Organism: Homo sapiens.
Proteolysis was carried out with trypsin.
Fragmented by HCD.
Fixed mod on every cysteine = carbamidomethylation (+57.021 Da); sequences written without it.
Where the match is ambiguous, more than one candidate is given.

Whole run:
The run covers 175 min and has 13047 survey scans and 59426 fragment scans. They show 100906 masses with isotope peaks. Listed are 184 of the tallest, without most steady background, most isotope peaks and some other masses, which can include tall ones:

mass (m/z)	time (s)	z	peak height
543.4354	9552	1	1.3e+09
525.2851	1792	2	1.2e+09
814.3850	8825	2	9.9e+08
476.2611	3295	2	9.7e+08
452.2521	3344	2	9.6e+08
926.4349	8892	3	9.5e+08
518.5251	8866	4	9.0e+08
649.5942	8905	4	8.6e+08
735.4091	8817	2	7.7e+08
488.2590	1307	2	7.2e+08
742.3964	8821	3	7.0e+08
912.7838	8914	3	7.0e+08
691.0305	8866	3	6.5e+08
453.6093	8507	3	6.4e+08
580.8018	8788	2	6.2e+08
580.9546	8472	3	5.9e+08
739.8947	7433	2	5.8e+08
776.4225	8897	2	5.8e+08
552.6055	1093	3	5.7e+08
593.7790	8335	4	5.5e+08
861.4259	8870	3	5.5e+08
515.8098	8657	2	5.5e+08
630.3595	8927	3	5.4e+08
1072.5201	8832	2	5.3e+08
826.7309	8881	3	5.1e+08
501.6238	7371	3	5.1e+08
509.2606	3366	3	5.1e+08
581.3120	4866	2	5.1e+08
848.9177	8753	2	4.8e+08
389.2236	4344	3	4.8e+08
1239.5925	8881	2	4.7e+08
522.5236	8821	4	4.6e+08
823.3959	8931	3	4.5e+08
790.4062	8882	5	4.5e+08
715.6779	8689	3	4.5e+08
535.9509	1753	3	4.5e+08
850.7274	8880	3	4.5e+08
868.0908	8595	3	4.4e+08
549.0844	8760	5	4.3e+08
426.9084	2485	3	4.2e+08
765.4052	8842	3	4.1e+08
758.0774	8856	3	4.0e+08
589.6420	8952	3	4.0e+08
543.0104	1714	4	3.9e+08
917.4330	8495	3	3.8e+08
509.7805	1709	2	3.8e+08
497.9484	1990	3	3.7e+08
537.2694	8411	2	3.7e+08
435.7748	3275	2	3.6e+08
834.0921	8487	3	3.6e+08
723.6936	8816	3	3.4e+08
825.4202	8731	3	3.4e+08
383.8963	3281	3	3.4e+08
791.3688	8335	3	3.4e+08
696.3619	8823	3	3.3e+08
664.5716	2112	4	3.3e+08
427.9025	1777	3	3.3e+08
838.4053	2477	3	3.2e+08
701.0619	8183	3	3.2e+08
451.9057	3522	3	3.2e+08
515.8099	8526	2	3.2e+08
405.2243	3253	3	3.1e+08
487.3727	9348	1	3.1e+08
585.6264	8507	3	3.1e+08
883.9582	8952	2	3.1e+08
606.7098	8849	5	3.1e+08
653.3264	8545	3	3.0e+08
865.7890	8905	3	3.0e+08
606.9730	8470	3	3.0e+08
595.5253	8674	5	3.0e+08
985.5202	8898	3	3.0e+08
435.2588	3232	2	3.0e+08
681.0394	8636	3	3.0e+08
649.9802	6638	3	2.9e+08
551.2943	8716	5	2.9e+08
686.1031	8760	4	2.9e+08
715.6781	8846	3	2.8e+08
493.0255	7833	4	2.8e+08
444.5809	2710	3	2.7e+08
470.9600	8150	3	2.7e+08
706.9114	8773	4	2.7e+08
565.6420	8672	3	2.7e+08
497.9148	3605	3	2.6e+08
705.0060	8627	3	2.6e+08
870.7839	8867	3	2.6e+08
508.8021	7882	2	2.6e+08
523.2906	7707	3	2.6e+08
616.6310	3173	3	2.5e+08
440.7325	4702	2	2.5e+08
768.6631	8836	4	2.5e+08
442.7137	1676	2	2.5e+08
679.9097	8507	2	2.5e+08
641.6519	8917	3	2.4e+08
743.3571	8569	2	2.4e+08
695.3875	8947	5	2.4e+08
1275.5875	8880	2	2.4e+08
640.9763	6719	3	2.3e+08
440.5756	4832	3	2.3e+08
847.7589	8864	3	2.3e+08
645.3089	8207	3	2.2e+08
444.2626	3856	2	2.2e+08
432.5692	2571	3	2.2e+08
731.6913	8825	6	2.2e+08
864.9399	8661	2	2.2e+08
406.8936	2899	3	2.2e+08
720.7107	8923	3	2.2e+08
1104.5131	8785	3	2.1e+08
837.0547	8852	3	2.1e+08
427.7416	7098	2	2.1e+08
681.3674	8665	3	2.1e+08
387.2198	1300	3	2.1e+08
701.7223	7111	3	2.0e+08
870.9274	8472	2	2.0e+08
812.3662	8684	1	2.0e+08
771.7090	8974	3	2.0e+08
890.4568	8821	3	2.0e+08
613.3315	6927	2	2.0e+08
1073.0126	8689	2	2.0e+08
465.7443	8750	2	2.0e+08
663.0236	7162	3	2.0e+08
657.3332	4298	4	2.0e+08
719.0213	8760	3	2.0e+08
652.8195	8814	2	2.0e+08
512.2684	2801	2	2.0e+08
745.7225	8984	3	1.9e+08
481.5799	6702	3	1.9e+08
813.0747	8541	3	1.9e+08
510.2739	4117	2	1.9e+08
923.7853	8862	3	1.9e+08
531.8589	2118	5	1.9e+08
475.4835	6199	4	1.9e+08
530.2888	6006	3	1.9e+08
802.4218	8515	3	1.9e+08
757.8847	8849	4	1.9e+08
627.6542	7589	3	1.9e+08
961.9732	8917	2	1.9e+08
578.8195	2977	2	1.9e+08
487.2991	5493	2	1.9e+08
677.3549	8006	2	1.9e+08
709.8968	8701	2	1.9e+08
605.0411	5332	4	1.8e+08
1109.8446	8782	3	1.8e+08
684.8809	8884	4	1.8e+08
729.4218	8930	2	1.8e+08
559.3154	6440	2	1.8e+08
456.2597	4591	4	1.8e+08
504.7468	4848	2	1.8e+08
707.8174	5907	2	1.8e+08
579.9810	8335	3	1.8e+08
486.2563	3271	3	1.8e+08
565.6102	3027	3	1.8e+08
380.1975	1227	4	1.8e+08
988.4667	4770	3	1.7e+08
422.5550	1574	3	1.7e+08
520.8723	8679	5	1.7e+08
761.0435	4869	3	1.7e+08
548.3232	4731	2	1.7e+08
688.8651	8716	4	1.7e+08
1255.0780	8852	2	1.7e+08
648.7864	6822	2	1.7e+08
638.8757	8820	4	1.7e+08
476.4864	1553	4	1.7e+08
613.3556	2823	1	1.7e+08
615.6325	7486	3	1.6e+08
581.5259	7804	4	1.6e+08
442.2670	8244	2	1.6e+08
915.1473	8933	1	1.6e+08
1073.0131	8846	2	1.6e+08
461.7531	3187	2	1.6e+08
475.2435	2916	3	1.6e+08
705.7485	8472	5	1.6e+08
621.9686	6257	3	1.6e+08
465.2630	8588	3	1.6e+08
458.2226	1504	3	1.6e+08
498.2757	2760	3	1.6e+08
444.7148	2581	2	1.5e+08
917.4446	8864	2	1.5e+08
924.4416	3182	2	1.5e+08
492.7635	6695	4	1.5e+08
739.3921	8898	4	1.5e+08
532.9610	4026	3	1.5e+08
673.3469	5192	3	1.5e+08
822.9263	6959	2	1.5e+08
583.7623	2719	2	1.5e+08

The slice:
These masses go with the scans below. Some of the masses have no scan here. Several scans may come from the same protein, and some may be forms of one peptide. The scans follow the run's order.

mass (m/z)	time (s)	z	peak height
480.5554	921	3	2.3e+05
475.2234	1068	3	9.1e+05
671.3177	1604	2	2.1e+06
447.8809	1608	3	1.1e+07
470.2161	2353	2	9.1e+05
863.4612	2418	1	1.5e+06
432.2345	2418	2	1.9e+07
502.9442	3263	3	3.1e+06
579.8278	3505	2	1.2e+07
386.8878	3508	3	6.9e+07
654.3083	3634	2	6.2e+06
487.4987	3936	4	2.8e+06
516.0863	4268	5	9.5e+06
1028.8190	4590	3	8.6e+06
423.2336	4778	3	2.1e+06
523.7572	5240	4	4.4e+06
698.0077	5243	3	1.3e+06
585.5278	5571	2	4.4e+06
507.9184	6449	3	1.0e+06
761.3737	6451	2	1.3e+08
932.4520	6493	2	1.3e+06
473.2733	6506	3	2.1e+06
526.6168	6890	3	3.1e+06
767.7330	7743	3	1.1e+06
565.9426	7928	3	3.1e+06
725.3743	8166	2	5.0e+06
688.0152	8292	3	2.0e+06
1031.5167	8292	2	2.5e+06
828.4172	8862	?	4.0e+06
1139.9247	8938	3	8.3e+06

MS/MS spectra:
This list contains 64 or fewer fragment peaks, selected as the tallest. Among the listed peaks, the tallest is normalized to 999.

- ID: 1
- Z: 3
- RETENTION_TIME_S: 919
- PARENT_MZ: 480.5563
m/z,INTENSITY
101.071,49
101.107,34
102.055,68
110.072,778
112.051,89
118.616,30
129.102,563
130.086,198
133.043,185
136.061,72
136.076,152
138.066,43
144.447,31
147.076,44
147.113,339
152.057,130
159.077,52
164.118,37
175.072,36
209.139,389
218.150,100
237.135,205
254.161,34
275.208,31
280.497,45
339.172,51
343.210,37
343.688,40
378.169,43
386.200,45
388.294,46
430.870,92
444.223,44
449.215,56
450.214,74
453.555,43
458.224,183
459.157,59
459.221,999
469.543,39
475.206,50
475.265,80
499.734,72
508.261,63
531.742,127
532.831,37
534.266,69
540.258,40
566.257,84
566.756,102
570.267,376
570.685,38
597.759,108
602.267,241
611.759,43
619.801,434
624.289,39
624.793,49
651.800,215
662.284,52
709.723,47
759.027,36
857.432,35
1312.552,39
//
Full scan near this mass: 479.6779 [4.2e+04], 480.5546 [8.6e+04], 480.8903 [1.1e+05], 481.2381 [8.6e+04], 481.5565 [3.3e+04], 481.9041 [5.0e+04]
Interpreted peaks: 147.113: y1 +K | 218.150: y2 +A | 602.267: y11²⁺ | 651.800: y12²⁺ +V | 237.135: b2 +HV | 386.200: b7²⁺ | 458.224: b9²⁺ +GS | 531.742: b10²⁺ +M[+15.9949] | 611.759: b11²⁺ +C | 129.102: y1-H2O | 130.086: y1-NH3 | 570.267: y11-CH4SO²⁺ | 619.801: y12-CH4SO²⁺ | 449.215: b9-H2O²⁺ | 209.139: a2 | 459.221: p-CH4SO³⁺ | 343.210: VSR internal | 101.107: Imm-K | 110.072: Imm-H | 133.043: Imm-C(cam) | 136.076: Imm-Y
Best match: HVSRAYGGSM[+15.9949]CAK
Certainty: 0.99

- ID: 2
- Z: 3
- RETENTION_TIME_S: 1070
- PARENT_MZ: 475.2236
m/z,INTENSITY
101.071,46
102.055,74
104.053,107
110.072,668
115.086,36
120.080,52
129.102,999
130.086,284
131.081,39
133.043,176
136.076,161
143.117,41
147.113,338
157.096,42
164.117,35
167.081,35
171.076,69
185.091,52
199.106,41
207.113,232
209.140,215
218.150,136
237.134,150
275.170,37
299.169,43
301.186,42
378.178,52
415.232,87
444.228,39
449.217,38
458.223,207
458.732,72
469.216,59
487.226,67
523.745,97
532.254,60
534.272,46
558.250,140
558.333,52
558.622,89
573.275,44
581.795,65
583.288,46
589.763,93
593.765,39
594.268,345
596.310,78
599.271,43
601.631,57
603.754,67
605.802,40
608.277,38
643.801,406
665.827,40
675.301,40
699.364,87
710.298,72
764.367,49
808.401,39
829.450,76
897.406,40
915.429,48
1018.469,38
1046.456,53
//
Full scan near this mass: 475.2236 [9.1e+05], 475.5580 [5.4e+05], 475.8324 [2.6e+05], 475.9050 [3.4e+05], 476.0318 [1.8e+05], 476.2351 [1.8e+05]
Against scan 1, the neutral mass is about 16.00 Da lighter. The peaks in common include scan 1's b2, b9²⁺, y1 and y2. Moved by the same mass, divided by the ion's charge: scan 1's b10²⁺ to 523.745, b11²⁺ to 603.754, y11²⁺ to 594.268, y12²⁺ to 643.801.
Interpreted peaks: 147.113: y1 +K | 218.150: y2 +A | 378.178: y3 +C | 710.298: y7 | 594.268: y11²⁺ | 643.801: y12²⁺ +V | 237.134: b2 +HV | 458.223: b9²⁺ | 523.745: b10²⁺ +M | 603.754: b11²⁺ +C | 129.102: y1-H2O | 130.086: y1-NH3 | 534.272: b5-NH3 | 449.217: b9-H2O²⁺ | 209.140: a2 | 469.216: p-H2O³⁺ | 104.053: Imm-M | 110.072: Imm-H | 133.043: Imm-C(cam) | 136.076: Imm-Y
Best match: HVSRAYGGSMCAK
Certainty: 0.99

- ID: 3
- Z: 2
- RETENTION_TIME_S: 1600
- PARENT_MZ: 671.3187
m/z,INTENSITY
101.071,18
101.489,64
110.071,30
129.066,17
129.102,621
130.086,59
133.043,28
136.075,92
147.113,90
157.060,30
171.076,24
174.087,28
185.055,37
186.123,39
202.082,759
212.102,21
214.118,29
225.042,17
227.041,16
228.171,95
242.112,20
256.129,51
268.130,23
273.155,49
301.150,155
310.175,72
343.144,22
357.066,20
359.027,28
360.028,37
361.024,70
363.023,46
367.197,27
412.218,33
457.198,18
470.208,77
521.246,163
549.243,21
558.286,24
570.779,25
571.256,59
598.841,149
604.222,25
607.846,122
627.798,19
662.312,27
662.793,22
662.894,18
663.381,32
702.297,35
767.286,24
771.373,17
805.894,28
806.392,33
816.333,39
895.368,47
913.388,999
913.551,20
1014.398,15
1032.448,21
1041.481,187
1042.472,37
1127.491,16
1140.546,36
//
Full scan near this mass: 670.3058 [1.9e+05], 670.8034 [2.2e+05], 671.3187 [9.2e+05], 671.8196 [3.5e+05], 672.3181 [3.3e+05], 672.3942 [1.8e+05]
Interpreted peaks: 147.113: y1 +K | 310.175: y2 +Y | 470.208: y3 +C | 571.256: y4 +T | 702.297: y5 +M | 816.333: y6 +N | 913.388: y7 +P | 457.198: y7²⁺ | 1041.481: y8 +K | 521.246: y8²⁺ | 1140.546: y9 +V | 570.779: y9²⁺ | 627.798: y10²⁺ +N | 202.082: b2 +SN | 301.150: b3 +V | 771.373: b7 | 1032.448: b9 +TC | 129.102: y1-H2O | 130.086: y1-NH3 | 895.368: y7-H2O | 185.055: b2-NH3 | 412.218: b4-NH3 | 174.087: a2 | 273.155: a3 | 662.312: p-H2O²⁺ | 186.123: NV-CO internal | 212.102: PN internal | 214.118: NV internal | 228.171: VK internal | 343.144: PNM internal | 604.222: PNMTC internal | 767.286: PNMTCY internal | 133.043: Imm-C(cam) | 136.075: Imm-Y
Best match: SNVKPNMTCYK
Certainty: 0.99

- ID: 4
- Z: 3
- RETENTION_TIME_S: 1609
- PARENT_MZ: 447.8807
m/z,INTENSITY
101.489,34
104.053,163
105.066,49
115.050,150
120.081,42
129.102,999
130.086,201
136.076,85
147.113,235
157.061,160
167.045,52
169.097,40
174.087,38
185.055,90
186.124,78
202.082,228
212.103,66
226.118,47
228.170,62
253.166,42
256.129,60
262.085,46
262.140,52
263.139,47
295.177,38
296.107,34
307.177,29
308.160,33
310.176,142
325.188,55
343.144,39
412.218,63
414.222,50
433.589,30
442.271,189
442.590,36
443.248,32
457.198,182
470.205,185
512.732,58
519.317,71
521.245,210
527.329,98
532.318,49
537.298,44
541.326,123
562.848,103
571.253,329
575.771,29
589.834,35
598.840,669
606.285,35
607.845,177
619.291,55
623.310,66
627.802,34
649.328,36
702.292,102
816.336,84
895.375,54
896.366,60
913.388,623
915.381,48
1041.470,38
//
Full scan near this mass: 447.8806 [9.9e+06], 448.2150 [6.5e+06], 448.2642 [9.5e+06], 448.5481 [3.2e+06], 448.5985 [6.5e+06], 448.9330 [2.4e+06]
The same neutral mass as scan 3, in a different charge state and at about the same time. Recurring here: scan 3's y3, y4, y5, y6, y7, y7²⁺, y8²⁺ and y10²⁺.
Interpreted peaks: 147.113: y1 +K | 310.176: y2 +Y | 470.205: y3 +C | 571.253: y4 +T | 702.292: y5 +M | 816.336: y6 +N | 913.388: y7 +P | 457.198: y7²⁺ | 521.245: y8²⁺ +K | 627.802: y10²⁺ +NV | 202.082: b2 +SN | 129.102: y1-H2O | 130.086: y1-NH3 | 895.375: y7-H2O | 896.366: y7-NH3 | 512.732: y8-NH3²⁺ | 619.291: y10-NH3²⁺ | 185.055: b2-NH3 | 412.218: b4-NH3 | 623.310: b6-NH3 | 174.087: a2 | 212.103: PN internal | 228.170: VK internal | 262.085: TC internal | 343.144: PNM internal | 104.053: Imm-M | 136.076: Imm-Y
Best match: SNVKPNMTCYK
Certainty: 0.99

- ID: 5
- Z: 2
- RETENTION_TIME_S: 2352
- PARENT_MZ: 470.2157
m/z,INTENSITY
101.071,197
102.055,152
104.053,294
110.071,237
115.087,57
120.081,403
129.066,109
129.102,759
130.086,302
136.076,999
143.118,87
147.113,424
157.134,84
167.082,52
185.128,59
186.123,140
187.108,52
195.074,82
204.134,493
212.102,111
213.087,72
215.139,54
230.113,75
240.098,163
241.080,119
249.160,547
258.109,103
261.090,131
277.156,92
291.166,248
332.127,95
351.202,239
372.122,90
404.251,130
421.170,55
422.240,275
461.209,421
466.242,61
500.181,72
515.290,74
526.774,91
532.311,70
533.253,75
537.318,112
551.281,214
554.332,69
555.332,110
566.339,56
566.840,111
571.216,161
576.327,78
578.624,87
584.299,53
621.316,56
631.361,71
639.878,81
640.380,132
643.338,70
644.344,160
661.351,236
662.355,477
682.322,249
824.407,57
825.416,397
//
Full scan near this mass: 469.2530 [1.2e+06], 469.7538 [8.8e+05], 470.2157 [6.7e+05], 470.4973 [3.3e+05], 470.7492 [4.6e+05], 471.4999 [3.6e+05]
Interpreted peaks: 147.113: y1 +K | 204.134: y2 +G | 351.202: y3 +F | 422.240: y4 +A | 551.281: y5 +E | 682.322: y6 +M | 258.109: b2 +QE | 129.102: y1-H2O | 130.086: y1-NH3 | 186.123: y2-H2O | 187.108: y2-NH3 | 240.098: b2-H2O | 241.080: b2-NH3 | 372.122: b3-NH3 | 500.181: b4-H2O | 571.216: b5-H2O | 101.071: a1 | 230.113: a2 | 461.209: p-H2O²⁺ | 332.127: MEA internal | 102.055: Imm-E | 104.053: Imm-M | 120.081: Imm-F
Best match: QEMEAFGK
Certainty: 0.99

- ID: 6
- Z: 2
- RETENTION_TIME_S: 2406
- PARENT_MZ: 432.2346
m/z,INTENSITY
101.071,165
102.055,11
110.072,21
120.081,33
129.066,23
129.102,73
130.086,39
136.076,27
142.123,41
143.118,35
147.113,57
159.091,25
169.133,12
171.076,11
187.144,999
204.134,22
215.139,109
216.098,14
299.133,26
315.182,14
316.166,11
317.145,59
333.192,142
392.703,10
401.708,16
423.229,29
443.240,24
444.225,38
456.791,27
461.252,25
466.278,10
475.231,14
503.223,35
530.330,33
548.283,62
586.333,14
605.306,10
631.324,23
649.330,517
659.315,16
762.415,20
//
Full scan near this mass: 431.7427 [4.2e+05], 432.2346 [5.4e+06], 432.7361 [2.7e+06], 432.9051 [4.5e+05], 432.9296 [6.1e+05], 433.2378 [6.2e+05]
Interpreted peaks: 147.113: y1 +K | 333.192: y2 +W | 461.252: y3 +Q | 548.283: y4 +S | 649.330: y5 +T | 762.415: y6 +I | 215.139: b2 +TI | 129.102: y1-H2O | 130.086: y1-NH3 | 315.182: y2-H2O | 316.166: y2-NH3 | 443.240: y3-H2O | 444.225: y3-NH3 | 631.324: y5-H2O | 187.144: a2 | 423.229: p-H2O²⁺ | 216.098: SQ internal | 299.133: TSQ-H2O internal | 317.145: TSQ internal | 503.223: TSQW internal | 101.071: Imm-Q | 159.091: Imm-W
Best match: TITSQWK
Certainty: 0.98

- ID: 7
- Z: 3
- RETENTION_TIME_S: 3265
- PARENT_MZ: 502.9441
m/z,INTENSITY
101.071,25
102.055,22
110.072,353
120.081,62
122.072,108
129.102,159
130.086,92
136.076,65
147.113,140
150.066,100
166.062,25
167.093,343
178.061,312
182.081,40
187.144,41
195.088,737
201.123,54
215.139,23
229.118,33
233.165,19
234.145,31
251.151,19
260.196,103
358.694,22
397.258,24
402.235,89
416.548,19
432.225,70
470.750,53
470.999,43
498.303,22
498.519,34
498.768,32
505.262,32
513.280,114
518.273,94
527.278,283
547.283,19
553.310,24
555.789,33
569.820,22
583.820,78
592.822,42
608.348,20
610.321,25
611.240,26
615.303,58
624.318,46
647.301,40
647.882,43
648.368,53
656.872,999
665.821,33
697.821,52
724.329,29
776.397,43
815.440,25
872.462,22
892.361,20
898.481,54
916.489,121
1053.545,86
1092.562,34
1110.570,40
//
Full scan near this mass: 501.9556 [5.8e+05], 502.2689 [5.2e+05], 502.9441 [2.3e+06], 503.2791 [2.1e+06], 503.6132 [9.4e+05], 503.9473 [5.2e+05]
Interpreted peaks: 147.113: y1 +K | 260.196: y2 +I | 397.258: y3 +H | 498.303: y4 +T | 608.348: y10²⁺ | 656.872: y11²⁺ +P | 195.088: b2 +GH | 505.262: b9²⁺ | 1110.570: b10 +T | 555.789: b10²⁺ | 624.318: b11²⁺ +H | 129.102: y1-H2O | 130.086: y1-NH3 | 1092.562: b10-H2O | 167.093: a2 | 201.123: VT internal | 251.151: HI internal | 102.055: Imm-E | 110.072: Imm-H | 120.081: Imm-F
Best match: GHPERVFSVTHIK
Certainty: 0.99

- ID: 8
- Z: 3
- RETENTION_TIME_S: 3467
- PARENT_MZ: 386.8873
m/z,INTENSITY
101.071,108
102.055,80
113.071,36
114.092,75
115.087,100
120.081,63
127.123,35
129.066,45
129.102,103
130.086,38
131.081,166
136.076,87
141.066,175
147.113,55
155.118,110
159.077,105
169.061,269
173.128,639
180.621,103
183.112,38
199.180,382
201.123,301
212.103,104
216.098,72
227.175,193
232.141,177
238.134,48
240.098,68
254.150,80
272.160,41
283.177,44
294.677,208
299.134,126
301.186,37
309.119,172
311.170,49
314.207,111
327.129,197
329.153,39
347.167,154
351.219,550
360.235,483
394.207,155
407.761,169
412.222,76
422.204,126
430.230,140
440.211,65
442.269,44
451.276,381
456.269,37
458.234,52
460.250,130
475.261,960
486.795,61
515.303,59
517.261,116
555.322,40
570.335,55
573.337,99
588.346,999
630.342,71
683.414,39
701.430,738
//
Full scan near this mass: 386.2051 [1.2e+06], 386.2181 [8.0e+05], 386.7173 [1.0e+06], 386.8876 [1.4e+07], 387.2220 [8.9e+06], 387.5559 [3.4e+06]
Interpreted peaks: 147.113: y1 +K | 360.235: y3 +GR | 180.621: y3²⁺ | 475.261: y4 +D | 238.134: y4²⁺ | 588.346: y5 +L | 294.677: y5²⁺ | 701.430: y6 +L | 351.219: y6²⁺ | 407.761: y7²⁺ +I | 451.276: y8²⁺ +S | 301.186: y8³⁺ | 486.795: y9²⁺ +A | 515.303: y10²⁺ +G | 129.102: y1-H2O | 130.086: y1-NH3 | 458.234: y4-NH3 | 570.335: y5-H2O | 683.414: y6-H2O | 442.269: y8-H2O²⁺ | 169.061: b2-H2O | 240.098: b3-H2O | 327.129: b4-H2O | 440.211: b5-H2O | 102.055: a1 | 159.077: a2 | 101.071: GA-CO internal | 129.066: GA internal | 173.128: SI-CO internal | 183.112: SI-H2O internal | 199.180: IL-CO internal | 201.123: SI internal | 216.098: GAS internal | 227.175: IL internal | 254.150: ASI-H2O internal | 272.160: ASI internal | 314.207: SIL internal
Best match: EGASILLDGRK
Certainty: 0.99

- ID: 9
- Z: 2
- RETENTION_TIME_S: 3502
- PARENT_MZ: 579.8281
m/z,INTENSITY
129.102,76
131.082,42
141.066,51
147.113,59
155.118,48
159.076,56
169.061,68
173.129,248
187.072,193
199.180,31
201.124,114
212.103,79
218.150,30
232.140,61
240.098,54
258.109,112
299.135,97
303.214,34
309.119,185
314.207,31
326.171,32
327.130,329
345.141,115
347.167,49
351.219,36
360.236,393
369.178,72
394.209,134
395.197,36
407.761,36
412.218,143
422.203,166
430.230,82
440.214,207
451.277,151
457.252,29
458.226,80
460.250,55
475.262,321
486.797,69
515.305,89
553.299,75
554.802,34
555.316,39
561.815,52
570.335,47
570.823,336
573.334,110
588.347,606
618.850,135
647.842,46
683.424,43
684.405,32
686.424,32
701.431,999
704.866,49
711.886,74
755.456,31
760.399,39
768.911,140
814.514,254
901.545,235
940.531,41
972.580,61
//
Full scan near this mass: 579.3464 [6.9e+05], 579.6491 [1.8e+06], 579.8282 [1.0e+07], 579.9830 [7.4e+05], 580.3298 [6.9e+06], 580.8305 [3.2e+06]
Same neutral mass as scan 8, at another charge. Recurring here: that scan's y4, y5, y6, y6²⁺, y7²⁺, y8²⁺, y9²⁺ and y10²⁺.
Interpreted peaks: 147.113: y1 +K | 303.214: y2 +R | 360.236: y3 +G | 475.262: y4 +D | 588.347: y5 +L | 701.431: y6 +L | 351.219: y6²⁺ | 814.514: y7 +I | 407.761: y7²⁺ | 901.545: y8 +S | 451.277: y8²⁺ | 972.580: y9 +A | 486.797: y9²⁺ | 515.305: y10²⁺ +G | 187.072: b2 +EG | 258.109: b3 +A | 345.141: b4 +S | 458.226: b5 +I | 129.102: y1-H2O | 457.252: y4-H2O | 570.335: y5-H2O | 683.424: y6-H2O | 169.061: b2-H2O | 240.098: b3-H2O | 327.130: b4-H2O | 440.214: b5-H2O | 553.299: b6-H2O | 159.076: a2 | 430.230: a5 | 570.823: p-H2O²⁺ | 173.129: SI-CO internal | 201.124: SI internal | 314.207: SIL internal
Best match: EGASILLDGRK
Certainty: 0.99

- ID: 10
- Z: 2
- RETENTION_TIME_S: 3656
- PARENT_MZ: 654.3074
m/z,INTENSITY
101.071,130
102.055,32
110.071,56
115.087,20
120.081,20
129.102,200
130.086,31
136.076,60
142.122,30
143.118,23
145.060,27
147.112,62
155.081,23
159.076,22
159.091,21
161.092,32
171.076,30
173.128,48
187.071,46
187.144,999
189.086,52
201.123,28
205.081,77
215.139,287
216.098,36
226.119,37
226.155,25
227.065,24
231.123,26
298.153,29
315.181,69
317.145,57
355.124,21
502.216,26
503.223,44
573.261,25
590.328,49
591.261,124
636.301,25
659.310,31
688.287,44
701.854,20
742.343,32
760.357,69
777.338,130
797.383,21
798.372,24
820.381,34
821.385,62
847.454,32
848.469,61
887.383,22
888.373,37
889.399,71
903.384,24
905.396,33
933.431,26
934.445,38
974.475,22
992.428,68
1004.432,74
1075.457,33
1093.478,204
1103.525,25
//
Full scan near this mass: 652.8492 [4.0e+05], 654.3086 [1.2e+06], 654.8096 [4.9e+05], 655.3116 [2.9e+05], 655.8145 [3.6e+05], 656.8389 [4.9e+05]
Compared with scan 6, the neutral mass is about 444.15 Da heavier. Recurring here: scan 6's b2. Moved by the same mass: scan 6's y1 to 591.261 (y5 here), y2 to 777.338 (y6 here), y3 to 905.396 (y7 here), y4 to 992.428 (y8 here), y5 to 1093.478 (y9 here).
Interpreted peaks: 205.081: y2 +DA | 591.261: y5 +KEE | 777.338: y6 +W | 905.396: y7 +Q | 992.428: y8 +S | 1093.478: y9 +T | 215.139: b2 +TI | 1103.525: b9 | 187.071: y2-H2O | 887.383: y7-H2O | 888.373: y7-NH3 | 1075.457: y9-H2O | 187.144: a2 | 161.092: TS-CO internal | 171.076: TS-H2O internal | 189.086: TS internal | 216.098: SQ internal | 315.181: WK internal | 317.145: TSQ internal | 502.216: KEED internal | 503.223: TSQW internal | 573.261: WKEE internal | 101.071: Imm-Q | 102.055: Imm-E | 159.091: Imm-W
Best match: TITSQWKEEDA
Certainty: 0.99

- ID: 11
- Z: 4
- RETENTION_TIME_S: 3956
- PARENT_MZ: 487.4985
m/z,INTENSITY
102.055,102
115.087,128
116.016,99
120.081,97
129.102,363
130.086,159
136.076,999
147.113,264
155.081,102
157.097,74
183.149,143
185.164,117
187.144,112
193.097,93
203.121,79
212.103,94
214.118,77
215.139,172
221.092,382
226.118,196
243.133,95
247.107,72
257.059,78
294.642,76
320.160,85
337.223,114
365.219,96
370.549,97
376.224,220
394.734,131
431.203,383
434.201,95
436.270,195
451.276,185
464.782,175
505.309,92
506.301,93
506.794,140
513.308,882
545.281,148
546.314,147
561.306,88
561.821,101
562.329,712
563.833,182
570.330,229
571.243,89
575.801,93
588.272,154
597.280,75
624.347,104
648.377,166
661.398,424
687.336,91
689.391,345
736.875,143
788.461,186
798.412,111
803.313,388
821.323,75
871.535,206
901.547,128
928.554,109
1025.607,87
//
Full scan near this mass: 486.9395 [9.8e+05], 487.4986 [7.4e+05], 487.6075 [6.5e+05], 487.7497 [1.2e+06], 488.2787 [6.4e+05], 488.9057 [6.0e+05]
Interpreted peaks: 147.113: y1 +K | 689.391: y6 | 788.461: y7 +V | 394.734: y7²⁺ | 901.547: y8 +L | 451.276: y8²⁺ | 563.833: y10²⁺ +PQ | 376.224: y10³⁺ | 821.323: b6 | 129.102: y1-H2O | 130.086: y1-NH3 | 506.301: y9-H2O²⁺ | 506.794: y9-NH3²⁺ | 431.203: b3-H2O | 803.313: b6-H2O | 102.055: a1 | 136.076: Imm-Y
Best match: EYRPCDPQLVSERVAK
Certainty: 0.90

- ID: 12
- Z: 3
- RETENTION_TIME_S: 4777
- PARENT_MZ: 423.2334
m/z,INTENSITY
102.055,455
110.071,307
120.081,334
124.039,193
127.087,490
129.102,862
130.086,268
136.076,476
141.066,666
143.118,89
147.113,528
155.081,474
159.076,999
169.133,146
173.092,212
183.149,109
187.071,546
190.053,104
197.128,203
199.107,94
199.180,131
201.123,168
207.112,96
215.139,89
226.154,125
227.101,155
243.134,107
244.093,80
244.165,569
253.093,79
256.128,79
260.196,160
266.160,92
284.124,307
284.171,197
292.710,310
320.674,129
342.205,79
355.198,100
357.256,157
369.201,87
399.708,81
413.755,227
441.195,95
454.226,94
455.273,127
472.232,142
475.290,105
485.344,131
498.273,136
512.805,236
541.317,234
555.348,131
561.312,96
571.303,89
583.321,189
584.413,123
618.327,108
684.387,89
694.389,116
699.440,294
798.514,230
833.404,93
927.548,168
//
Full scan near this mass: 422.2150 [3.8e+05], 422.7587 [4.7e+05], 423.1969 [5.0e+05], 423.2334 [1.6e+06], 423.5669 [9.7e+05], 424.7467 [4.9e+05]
Interpreted peaks: 147.113: y1 +K | 244.165: y2 +P | 485.344: y4 +KL | 584.413: y5 +V | 292.710: y5²⁺ | 699.440: y6 +D | 798.514: y7 +V | 927.548: y8 +E | 512.805: y9²⁺ +P | 342.205: y9³⁺ | 541.317: y10²⁺ +G | 187.071: b2 +GE | 244.093: b3 +G | 129.102: y1-H2O | 130.086: y1-NH3 | 226.154: y2-H2O | 455.273: y8-H2O²⁺ | 159.076: a2 | 284.124: EGP internal | 441.195: PEVD internal | 102.055: Imm-E
Best match: GEGPEVDVKLPK
Certainty: 0.99

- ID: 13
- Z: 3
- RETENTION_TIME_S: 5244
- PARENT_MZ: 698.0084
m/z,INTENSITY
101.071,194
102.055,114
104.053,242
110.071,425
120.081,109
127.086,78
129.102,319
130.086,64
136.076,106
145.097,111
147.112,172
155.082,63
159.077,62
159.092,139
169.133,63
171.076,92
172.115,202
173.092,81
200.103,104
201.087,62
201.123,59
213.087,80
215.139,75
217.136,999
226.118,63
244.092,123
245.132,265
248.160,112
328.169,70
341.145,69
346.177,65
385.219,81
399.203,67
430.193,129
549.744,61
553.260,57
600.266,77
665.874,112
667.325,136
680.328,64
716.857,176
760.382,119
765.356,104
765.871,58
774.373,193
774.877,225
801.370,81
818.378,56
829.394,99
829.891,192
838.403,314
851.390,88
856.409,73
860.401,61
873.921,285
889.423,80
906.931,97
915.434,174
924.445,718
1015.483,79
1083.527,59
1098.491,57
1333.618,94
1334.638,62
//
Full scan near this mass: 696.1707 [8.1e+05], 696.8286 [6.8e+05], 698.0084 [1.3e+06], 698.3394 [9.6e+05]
Interpreted peaks: 147.112: y1 +K | 248.160: y2 +T | 385.219: y3 +H | 667.325: y11²⁺ | 716.857: y12²⁺ +V | 774.373: y13²⁺ +D | 838.403: y14²⁺ +Q | 873.921: y15²⁺ +A | 924.445: y16²⁺ +T | 245.132: b2 +ML | 346.177: b3 +T | 129.102: y1-H2O | 130.086: y1-NH3 | 829.394: y14-H2O²⁺ | 829.891: y14-NH3²⁺ | 915.434: y16-H2O²⁺ | 328.169: b3-H2O | 399.203: b4-H2O | 217.136: a2 | 145.097: TA-CO internal | 155.082: TA-H2O internal | 173.092: TA internal | 200.103: AQ internal | 201.087: EA internal | 215.139: LT internal | 244.092: QD internal | 430.193: QDVS internal | 101.071: Imm-Q | 102.055: Imm-E | 104.053: Imm-M | 110.071: Imm-H | 136.076: Imm-Y | 774.877: y13²⁺ M+1
Best match: MLTAQDVSYDEARNLHTK
Certainty: 0.99

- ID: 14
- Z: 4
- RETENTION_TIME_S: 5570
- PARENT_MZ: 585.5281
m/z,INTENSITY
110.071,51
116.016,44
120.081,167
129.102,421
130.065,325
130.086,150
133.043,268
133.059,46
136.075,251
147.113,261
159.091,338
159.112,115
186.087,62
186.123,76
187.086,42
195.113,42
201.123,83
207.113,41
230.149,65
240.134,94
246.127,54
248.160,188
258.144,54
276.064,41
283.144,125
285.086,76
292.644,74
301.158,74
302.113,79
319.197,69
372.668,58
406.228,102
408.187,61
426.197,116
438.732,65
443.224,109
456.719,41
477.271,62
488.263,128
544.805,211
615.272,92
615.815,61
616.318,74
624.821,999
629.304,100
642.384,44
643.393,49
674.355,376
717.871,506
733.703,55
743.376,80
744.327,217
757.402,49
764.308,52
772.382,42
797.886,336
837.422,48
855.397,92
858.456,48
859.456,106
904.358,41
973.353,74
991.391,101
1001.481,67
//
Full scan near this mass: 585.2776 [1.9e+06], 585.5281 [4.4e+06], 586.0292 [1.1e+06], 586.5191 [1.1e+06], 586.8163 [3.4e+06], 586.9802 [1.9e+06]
Interpreted peaks: 147.113: y1 +K | 248.160: y2 +T | 319.197: y3 +A | 406.228: y4 +S | 477.271: y5 +A | 438.732: y8²⁺ +RNE | 488.263: y9²⁺ +V | 544.805: y10²⁺ +L | 624.821: y11²⁺ +C | 674.355: y12²⁺ +V | 717.871: y13²⁺ +S | 797.886: y14²⁺ +C | 855.397: y15²⁺ +D | 258.144: b2 +KE | 443.224: b4 +GQ | 629.304: b5 +W | 744.327: b6 +D | 372.668: b6²⁺ | 904.358: b7 +C | 991.391: b8 +S | 129.102: y1-H2O | 130.086: y1-NH3 | 615.815: y11-H2O²⁺ | 240.134: b2-H2O | 426.197: b4-NH3 | 230.149: a2 | 186.087: GQ internal | 276.064: DC internal | 302.113: WD internal | 133.043: Imm-C(cam) | 159.091: Imm-W | 616.318: y11-H2O²⁺ M+1
Best match: KEGQWDCSVCLVRNEASATK as its M+1 isotope
Certainty: 0.99

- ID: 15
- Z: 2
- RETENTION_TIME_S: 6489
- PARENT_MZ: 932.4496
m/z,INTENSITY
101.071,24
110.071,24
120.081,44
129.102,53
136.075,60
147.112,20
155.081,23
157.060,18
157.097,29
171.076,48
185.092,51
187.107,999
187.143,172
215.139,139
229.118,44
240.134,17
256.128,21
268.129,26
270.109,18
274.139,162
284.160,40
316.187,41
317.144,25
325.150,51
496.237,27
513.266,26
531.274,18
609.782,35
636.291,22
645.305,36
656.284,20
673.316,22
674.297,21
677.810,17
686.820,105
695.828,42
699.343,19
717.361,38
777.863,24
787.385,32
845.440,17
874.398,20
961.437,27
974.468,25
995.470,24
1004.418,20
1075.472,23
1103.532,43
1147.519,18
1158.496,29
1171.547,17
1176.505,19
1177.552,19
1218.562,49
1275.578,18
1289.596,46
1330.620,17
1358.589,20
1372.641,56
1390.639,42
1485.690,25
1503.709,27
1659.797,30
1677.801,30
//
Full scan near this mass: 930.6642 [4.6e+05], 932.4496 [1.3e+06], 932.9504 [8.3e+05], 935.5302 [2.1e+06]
Interpreted peaks: 187.107: y2 +PA | 274.139: y3 +S | 215.139: b2 +TI | 316.187: b3 +T | 531.274: b5 +SQ | 717.361: b6 +W | 845.440: b7 +K | 1103.532: b9 +EE | 1218.562: b10 +D | 609.782: b10²⁺ | 1289.596: b11 +A | 645.305: b11²⁺ | 1390.639: b12 +T | 695.828: b12²⁺ | 1503.709: b13 +L | 1677.801: b15 +SS | 256.128: y3-H2O | 513.266: b5-H2O | 699.343: b6-H2O | 636.291: b11-H2O²⁺ | 1372.641: b12-H2O | 686.820: b12-H2O²⁺ | 787.385: b14-NH3²⁺ | 1659.797: b15-H2O | 187.143: a2 | 157.097: SP-CO internal | 185.092: SP internal | 317.144: TSQ internal | 101.071: Imm-Q
Best match: TITSQWKEEDATLSSPA
Certainty: 0.99

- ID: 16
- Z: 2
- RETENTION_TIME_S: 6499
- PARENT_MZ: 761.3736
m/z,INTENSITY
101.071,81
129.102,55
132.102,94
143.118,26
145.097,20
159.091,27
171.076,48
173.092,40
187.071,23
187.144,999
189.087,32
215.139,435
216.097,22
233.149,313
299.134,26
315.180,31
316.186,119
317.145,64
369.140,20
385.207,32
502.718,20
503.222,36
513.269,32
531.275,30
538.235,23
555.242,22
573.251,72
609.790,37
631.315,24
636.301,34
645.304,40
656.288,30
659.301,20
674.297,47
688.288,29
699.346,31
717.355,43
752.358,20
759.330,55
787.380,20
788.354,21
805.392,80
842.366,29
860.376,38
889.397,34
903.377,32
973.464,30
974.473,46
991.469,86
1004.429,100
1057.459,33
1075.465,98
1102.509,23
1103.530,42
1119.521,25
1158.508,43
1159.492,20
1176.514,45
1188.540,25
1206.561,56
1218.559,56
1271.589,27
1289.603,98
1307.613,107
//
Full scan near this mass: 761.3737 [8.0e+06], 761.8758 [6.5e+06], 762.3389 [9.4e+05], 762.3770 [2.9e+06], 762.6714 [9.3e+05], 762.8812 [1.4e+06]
Relative to scan 10, the neutral mass is about 214.13 Da heavier. Shared peaks include scan 10's b2 and b9. Moved by the same mass: scan 10's y5 to 805.392 (y7 here), y6 to 991.469 (y8 here), y7 to 1119.521 (y9 here), y8 to 1206.561 (y10 here), y9 to 1307.613 (y11 here).
Interpreted peaks: 132.102: y1 +L | 233.149: y2 +T | 805.392: y7 | 991.469: y8 +W | 1119.521: y9 +Q | 1206.561: y10 +S | 1307.613: y11 +T | 215.139: b2 +TI | 316.186: b3 +T | 531.275: b5 +SQ | 717.355: b6 +W | 1103.530: b9 +KEE | 1218.559: b10 +D | 609.790: b10²⁺ | 1289.603: b11 +A | 645.304: b11²⁺ | 787.380: y7-H2O | 788.354: y7-NH3 | 973.464: y8-H2O | 1102.509: y9-NH3 | 1188.540: y10-H2O | 385.207: b4-H2O | 513.269: b5-H2O | 699.346: b6-H2O | 1271.589: b11-H2O | 636.301: b11-H2O²⁺ | 187.144: a2 | 752.358: p-H2O²⁺ | 145.097: AT-CO internal | 171.076: TS-H2O internal | 173.092: AT internal | 187.071: DA internal | 189.087: TS internal | 216.097: SQ internal | 299.134: TSQ-H2O internal | 315.180: WK internal | 317.145: TSQ internal | 503.222: TSQW internal | 101.071: Imm-Q | 159.091: Imm-W
Best match: TITSQWKEEDATL
Certainty: 0.99

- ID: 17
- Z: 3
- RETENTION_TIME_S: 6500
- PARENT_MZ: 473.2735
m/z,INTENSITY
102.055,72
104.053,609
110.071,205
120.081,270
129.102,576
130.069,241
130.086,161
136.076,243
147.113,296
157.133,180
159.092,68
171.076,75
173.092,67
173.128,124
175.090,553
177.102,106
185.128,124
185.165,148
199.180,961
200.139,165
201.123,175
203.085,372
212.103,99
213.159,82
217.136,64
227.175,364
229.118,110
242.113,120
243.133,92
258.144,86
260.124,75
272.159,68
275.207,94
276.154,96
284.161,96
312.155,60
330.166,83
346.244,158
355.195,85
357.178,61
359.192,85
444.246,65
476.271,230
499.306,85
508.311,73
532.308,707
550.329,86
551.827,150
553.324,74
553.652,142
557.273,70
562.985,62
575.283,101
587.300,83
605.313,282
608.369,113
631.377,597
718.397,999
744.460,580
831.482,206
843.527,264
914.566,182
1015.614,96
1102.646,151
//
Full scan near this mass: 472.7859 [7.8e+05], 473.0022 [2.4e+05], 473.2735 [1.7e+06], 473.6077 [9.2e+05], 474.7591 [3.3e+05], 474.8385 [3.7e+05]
Interpreted peaks: 147.113: y1 +K | 275.207: y2 +K | 346.244: y3 +A | 532.308: y5 +GE | 631.377: y6 +V | 744.460: y7 +L | 843.527: y8 +V | 914.566: y9 +A | 1015.614: y10 +T | 508.311: y10²⁺ | 1102.646: y11 +S | 551.827: y11²⁺ | 608.369: y12²⁺ +L | 203.085: b2 +MA | 575.283: b6 | 129.102: y1-H2O | 130.086: y1-NH3 | 258.144: y5-NH3²⁺ | 499.306: y10-H2O²⁺ | 557.273: b6-H2O | 175.090: a2 | 157.133: AL-CO internal | 173.092: TA internal | 173.128: LS-CO internal | 185.128: AL internal | 185.165: VL-CO internal | 200.139: AK internal | 201.123: LS internal | 213.159: VL internal | 242.113: STA-H2O internal | 260.124: STA internal | 272.159: ALS internal | 357.178: VGEA internal | 359.192: STAV internal | 102.055: Imm-E | 104.053: Imm-M
Best match: MALSTAVLVGEAKK
Certainty: 0.99

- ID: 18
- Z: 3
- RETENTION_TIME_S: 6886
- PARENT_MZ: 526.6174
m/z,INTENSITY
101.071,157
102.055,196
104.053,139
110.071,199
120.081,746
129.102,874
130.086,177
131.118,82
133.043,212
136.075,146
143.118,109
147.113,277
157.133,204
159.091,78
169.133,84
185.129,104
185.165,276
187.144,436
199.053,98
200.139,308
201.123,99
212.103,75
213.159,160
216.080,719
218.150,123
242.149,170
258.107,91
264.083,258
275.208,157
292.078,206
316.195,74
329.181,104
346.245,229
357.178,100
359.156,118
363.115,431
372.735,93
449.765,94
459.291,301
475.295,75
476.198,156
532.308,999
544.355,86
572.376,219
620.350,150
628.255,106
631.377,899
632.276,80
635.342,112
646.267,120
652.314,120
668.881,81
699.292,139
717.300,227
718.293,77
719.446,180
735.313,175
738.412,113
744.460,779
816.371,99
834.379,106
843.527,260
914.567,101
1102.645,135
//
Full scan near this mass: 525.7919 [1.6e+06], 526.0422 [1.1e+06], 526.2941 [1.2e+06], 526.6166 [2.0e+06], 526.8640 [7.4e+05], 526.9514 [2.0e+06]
Compared with scan 17, the neutral mass is about 160.03 Da heavier. Shared peaks include scan 17's y2, y3, y5, y6, y7, y8, y9 and y11. Shifted by that mass: scan 17's b2 to 363.115 (b3 here), b6 to 735.313 (b7 here).
Interpreted peaks: 147.113: y1 +K | 275.208: y2 +K | 346.245: y3 +A | 532.308: y5 +GE | 631.377: y6 +V | 316.195: y6²⁺ | 744.460: y7 +L | 372.735: y7²⁺ | 843.527: y8 +V | 914.567: y9 +A | 1102.645: y11 +ST | 292.078: b2 +CM | 363.115: b3 +A | 476.198: b4 +L | 735.313: b7 +STA | 834.379: b8 +V | 129.102: y1-H2O | 130.086: y1-NH3 | 646.267: b6-H2O | 717.300: b7-H2O | 816.371: b8-H2O | 133.043: a1 | 264.083: a2 | 157.133: AL-CO internal | 185.129: AL internal | 185.165: VL-CO internal | 200.139: AK internal | 201.123: LS internal | 213.159: VL internal | 258.107: GEA internal | 329.181: EAK internal | 357.178: VGEA internal | 102.055: Imm-E | 104.053: Imm-M
Best match: CMALSTAVLVGEAKK
Certainty: 0.99

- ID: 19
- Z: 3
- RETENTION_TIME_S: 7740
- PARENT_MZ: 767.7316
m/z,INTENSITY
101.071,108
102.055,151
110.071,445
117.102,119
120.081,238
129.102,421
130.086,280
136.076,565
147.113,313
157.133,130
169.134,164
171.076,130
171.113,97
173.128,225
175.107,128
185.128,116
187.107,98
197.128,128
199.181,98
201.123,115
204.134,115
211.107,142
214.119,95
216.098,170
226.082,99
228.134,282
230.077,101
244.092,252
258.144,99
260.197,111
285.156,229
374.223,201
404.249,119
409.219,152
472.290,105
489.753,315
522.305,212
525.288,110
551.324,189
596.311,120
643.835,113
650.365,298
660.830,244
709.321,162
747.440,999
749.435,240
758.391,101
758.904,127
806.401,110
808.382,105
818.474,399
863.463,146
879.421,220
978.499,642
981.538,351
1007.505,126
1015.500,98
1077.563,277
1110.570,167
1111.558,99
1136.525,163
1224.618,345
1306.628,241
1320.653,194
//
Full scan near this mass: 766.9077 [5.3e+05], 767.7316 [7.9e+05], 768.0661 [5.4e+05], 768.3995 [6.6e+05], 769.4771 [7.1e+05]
Interpreted peaks: 147.113: y1 +K | 404.249: y3 +KE | 551.324: y4 +F | 747.440: y6 +PV | 374.223: y6²⁺ | 818.474: y7 +A | 981.538: y8 +Y | 1110.570: y9 +E | 1224.618: y10 +N | 409.219: b4 | 522.305: b5 +I | 650.365: b6 +Q | 749.435: b7 +V | 863.463: b8 +N | 978.499: b9 +D | 489.753: b9²⁺ | 1077.563: b10 +V | 596.311: b11²⁺ +N | 1320.653: b12 +E | 660.830: b12²⁺ | 129.102: y1-H2O | 130.086: y1-NH3 | 258.144: y2-H2O | 169.134: PV-CO internal | 173.128: TV-CO internal | 197.128: PV internal | 201.123: TV internal | 214.119: VN internal | 216.098: NE-CO internal | 226.082: NE-H2O internal | 228.134: QV internal | 230.077: ND internal | 244.092: NE internal | 472.290: PVFK internal | 101.071: Imm-Q | 102.055: Imm-E | 110.071: Imm-H | 120.081: Imm-F | 136.076: Imm-Y
Best match: ATVHIQVNDVNEYAPVFKEK
Certainty: 0.99

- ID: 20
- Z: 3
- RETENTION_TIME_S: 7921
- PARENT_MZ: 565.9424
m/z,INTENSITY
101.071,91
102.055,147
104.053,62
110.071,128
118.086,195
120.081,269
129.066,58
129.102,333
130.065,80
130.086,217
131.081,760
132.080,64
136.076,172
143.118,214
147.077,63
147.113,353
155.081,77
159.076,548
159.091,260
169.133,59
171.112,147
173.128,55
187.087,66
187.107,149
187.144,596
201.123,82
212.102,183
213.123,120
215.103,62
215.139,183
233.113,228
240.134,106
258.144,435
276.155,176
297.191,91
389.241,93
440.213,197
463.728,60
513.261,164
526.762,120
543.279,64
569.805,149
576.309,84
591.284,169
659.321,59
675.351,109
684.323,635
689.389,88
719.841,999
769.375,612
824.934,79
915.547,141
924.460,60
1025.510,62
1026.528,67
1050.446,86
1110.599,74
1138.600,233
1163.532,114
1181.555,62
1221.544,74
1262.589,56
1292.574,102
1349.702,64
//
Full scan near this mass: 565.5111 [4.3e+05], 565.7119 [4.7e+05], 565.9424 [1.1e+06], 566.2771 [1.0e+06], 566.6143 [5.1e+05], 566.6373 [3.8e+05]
Interpreted peaks: 147.113: y1 +K | 276.155: y2 +E | 389.241: y3 +L | 526.762: y8²⁺ | 1181.555: y9 +E | 591.284: y9²⁺ | 684.323: y10²⁺ +W | 719.841: y11²⁺ +A | 769.375: y12²⁺ +V | 159.076: b2 +SA | 258.144: b3 +V | 129.102: y1-H2O | 130.086: y1-NH3 | 240.134: b3-H2O | 131.081: a2 | 143.118: AV-CO internal | 171.112: AV internal | 102.055: Imm-E | 120.081: Imm-F | 159.091: Imm-W
Best match: SAVAWEERFCALEK
Certainty: 0.99

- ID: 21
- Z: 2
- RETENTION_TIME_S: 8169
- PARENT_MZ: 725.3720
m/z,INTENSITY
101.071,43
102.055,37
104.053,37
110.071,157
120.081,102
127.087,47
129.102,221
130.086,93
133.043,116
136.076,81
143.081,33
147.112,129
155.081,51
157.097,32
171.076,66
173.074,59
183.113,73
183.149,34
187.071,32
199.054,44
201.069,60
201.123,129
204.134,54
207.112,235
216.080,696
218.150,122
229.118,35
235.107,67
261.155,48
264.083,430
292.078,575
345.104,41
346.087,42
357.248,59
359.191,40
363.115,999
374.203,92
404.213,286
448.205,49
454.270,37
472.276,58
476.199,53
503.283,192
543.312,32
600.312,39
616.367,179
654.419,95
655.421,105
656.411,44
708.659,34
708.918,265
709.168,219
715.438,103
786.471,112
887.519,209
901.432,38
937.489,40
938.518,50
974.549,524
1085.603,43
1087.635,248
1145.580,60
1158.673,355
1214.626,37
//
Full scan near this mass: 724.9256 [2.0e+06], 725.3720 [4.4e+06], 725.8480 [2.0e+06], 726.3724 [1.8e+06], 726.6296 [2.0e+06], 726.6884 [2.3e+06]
Against scan 18, the neutral mass is about 128.10 Da lighter. The peaks in common include that scan's b2, b3, b4 and y1. Moved by the same mass: that scan's y3 to 218.150 (y2 here), y5 to 404.213 (y4 here), y6 to 503.283 (y5 here), y7 to 616.367 (y6 here), y8 to 715.438 (y7 here).
Interpreted peaks: 147.112: y1 +K | 218.150: y2 +A | 404.213: y4 +GE | 503.283: y5 +V | 616.367: y6 +L | 715.438: y7 +V | 786.471: y8 +A | 887.519: y9 +T | 974.549: y10 +S | 1087.635: y11 +L | 1158.673: y12 +A | 292.078: b2 +CM | 363.115: b3 +A | 476.199: b4 +L | 129.102: y1-H2O | 130.086: y1-NH3 | 201.123: y2-NH3 | 345.104: b3-H2O | 133.043: a1 | 264.083: a2 | 448.205: a4 | 157.097: VG internal | 187.071: GE internal | 359.191: STAV internal | 102.055: Imm-E | 104.053: Imm-M
Best match: CMALSTAVLVGEAK
Certainty: 0.99

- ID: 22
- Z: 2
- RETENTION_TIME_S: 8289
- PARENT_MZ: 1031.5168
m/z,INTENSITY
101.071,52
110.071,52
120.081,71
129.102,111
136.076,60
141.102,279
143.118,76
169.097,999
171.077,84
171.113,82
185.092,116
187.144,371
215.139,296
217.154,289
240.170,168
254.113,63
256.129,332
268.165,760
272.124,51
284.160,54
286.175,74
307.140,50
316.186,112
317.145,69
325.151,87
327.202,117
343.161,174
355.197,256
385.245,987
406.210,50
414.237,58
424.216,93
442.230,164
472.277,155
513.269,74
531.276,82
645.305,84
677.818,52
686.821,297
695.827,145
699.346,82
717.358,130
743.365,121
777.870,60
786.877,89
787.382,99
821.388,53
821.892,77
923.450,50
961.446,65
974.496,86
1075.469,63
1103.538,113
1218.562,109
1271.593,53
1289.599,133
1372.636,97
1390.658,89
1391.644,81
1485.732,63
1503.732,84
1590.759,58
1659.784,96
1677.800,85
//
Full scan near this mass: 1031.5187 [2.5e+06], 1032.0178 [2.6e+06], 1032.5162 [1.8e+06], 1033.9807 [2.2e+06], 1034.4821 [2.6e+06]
Against scan 15, the neutral mass is about 198.13 Da heavier. Shared peaks include that scan's b9, b10, b11, b11²⁺, b12, b12²⁺, b13 and b15. Moved by the same mass: that scan's y2 to 385.245 (y4 here), y3 to 472.277 (y5 here).
Interpreted peaks: 217.154: y2 +VV | 385.245: y4 +PA | 472.277: y5 +S | 215.139: b2 +TI | 316.186: b3 +T | 531.276: b5 +SQ | 717.358: b6 +W | 974.496: b8 +KE | 1103.538: b9 +E | 1218.562: b10 +D | 1289.599: b11 +A | 645.305: b11²⁺ | 1390.658: b12 +T | 695.827: b12²⁺ | 1503.732: b13 +L | 1590.759: b14 +S | 1677.800: b15 +S | 923.450: b17²⁺ +PA | 513.269: b5-H2O | 699.346: b6-H2O | 1271.593: b11-H2O | 1372.636: b12-H2O | 686.821: b12-H2O²⁺ | 1485.732: b13-H2O | 743.365: b13-H2O²⁺ | 786.877: b14-H2O²⁺ | 1659.784: b15-H2O | 187.144: a2 | 141.102: PA-CO internal | 143.118: AV-CO internal | 169.097: PA internal | 171.113: AV internal | 185.092: SP internal | 254.113: SSP-H2O internal | 256.129: SPA internal | 268.165: PAV internal | 272.124: SSP internal | 286.175: ATL internal | 317.145: TSQ internal | 343.161: SSPA internal | 355.197: SPAV internal | 101.071: Imm-Q | 787.382: b14-H2O²⁺ M+1
Best match: TITSQWKEEDATLSSPAVV
Certainty: 0.99

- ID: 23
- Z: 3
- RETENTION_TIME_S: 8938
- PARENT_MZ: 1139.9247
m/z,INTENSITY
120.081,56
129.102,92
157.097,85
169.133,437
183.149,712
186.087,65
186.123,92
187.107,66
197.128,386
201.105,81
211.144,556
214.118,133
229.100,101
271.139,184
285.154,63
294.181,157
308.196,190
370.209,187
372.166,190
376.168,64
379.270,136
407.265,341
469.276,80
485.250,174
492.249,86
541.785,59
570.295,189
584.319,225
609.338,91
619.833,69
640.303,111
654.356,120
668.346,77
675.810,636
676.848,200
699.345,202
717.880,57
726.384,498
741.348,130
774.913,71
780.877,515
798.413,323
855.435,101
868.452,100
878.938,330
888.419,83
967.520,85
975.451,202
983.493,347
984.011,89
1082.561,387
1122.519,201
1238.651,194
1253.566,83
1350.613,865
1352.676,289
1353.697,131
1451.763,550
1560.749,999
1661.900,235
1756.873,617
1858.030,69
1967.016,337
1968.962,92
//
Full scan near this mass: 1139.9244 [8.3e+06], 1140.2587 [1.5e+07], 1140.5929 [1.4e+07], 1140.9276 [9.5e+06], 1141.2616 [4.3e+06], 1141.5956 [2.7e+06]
Interpreted peaks: 640.303: y6 | 741.348: y7 +T | 888.419: y8 +F | 975.451: y9 +S | 1122.519: y10 +F | 1253.566: y11 +M | 1350.613: y12 +P | 675.810: y12²⁺ | 1560.749: y14 +PL | 780.877: y14²⁺ | 1756.873: y16 +PV | 878.938: y16²⁺ | 1967.016: y18 +PI | 984.011: y18²⁺ | 372.166: b3 +YAH | 485.250: b4 +L | 584.319: b5 +V | 699.345: b6 +D | 798.413: b7 +V | 855.435: b8 +G | 983.493: b9 +Q | 492.249: b9²⁺ | 1082.561: b10 +V | 541.785: b10²⁺ | 570.295: b11²⁺ +G | 1238.651: b12 +V | 619.833: b12²⁺ | 676.848: b13²⁺ +N | 1451.763: b14 +V | 726.384: b14²⁺ | 774.913: b15²⁺ +P | 1661.900: b16 +I | 1858.030: b18 +PV | 129.102: VG-CO internal | 157.097: VG internal | 169.133: VP-CO internal | 183.149: PI-CO internal | 186.087: GQ internal | 186.123: VN-CO internal | 197.128: VP internal | 201.105: PM-CO internal | 211.144: PI internal | 214.118: VN internal | 229.100: PM internal | 271.139: GVN internal | 285.154: VGQ internal | 294.181: PVP internal | 308.196: PIP internal | 370.209: VGVN internal | 376.168: PMF internal | 407.265: VPIP internal | 120.081: Imm-F
Best match: YAHLVDVGQVGVNVPIPVPLPMFSFTGSRSSF
Certainty: 0.99

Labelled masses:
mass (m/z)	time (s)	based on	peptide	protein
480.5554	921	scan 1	HVSRAYGGSM[+15.9949]CAK	RPL34
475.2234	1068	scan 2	HVSRAYGGSMCAK	RPL34
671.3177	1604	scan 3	SNVKPNMTCYK	ALDH6A1
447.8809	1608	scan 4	SNVKPNMTCYK	ALDH6A1
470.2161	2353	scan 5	QEMEAFGK	SPTBN2
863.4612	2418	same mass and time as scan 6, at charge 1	TITSQWK	ALDH6A1 (or a close relative)
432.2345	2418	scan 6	TITSQWK	ALDH6A1 (or a close relative)
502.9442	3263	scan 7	GHPERVFSVTHIK	SV2A
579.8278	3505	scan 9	EGASILLDGRK	ALDH6A1
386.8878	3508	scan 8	EGASILLDGRK	ALDH6A1
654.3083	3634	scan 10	TITSQWKEEDA	ALDH6A1
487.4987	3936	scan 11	EYRPCDPQLVSERVAK	SPTBN2
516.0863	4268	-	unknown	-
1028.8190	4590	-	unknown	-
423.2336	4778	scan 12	GEGPEVDVKLPK	AHNAK
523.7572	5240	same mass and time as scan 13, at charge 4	MLTAQDVSYDEARNLHTK	SPTBN2
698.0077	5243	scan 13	MLTAQDVSYDEARNLHTK	SPTBN2
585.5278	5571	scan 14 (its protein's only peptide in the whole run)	KEGQWDCSVCLVRNEASATK as its M+1 isotope	RANBP2 (rests on one peptide)
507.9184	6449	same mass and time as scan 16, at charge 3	TITSQWKEEDATL	ALDH6A1
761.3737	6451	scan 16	TITSQWKEEDATL	ALDH6A1
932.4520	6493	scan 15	TITSQWKEEDATLSSPA	ALDH6A1
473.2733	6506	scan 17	MALSTAVLVGEAKK	ALDH6A1
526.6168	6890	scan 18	CMALSTAVLVGEAKK	ALDH6A1
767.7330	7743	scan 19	ATVHIQVNDVNEYAPVFKEK	CLSTN1
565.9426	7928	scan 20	SAVAWEERFCALEK	SPTBN2
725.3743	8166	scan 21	CMALSTAVLVGEAK	ALDH6A1
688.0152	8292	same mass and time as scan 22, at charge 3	TITSQWKEEDATLSSPAVV	ALDH6A1
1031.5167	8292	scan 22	TITSQWKEEDATLSSPAVV	ALDH6A1
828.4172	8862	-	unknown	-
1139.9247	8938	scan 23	YAHLVDVGQVGVNVPIPVPLPMFSFTGSRSSF	ALDH6A1

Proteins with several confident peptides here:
- Scans 3, 4, 6, 8, 9, 10, 15, 16, 17, 18, 21, 22 and 23: 11 peptides of Methylmalonate-semialdehyde/malonate-semialdehyde dehydrogenase [acylating], mitochondrial (ALDH6A1, Q02252). These scans cover residues 317-331, 377-387, 405-415, 460-491 and 511-529 of its 535 residues. 1 of the peptides could also come from a close relative.
- Scans 5, 11, 13 and 20: 4 peptides of Spectrin beta chain, non-erythrocytic 2 (SPTBN2, O15020). These scans cover residues 603-618, 1298-1315, 2061-2074 and 2229-2236 of its 2390 residues.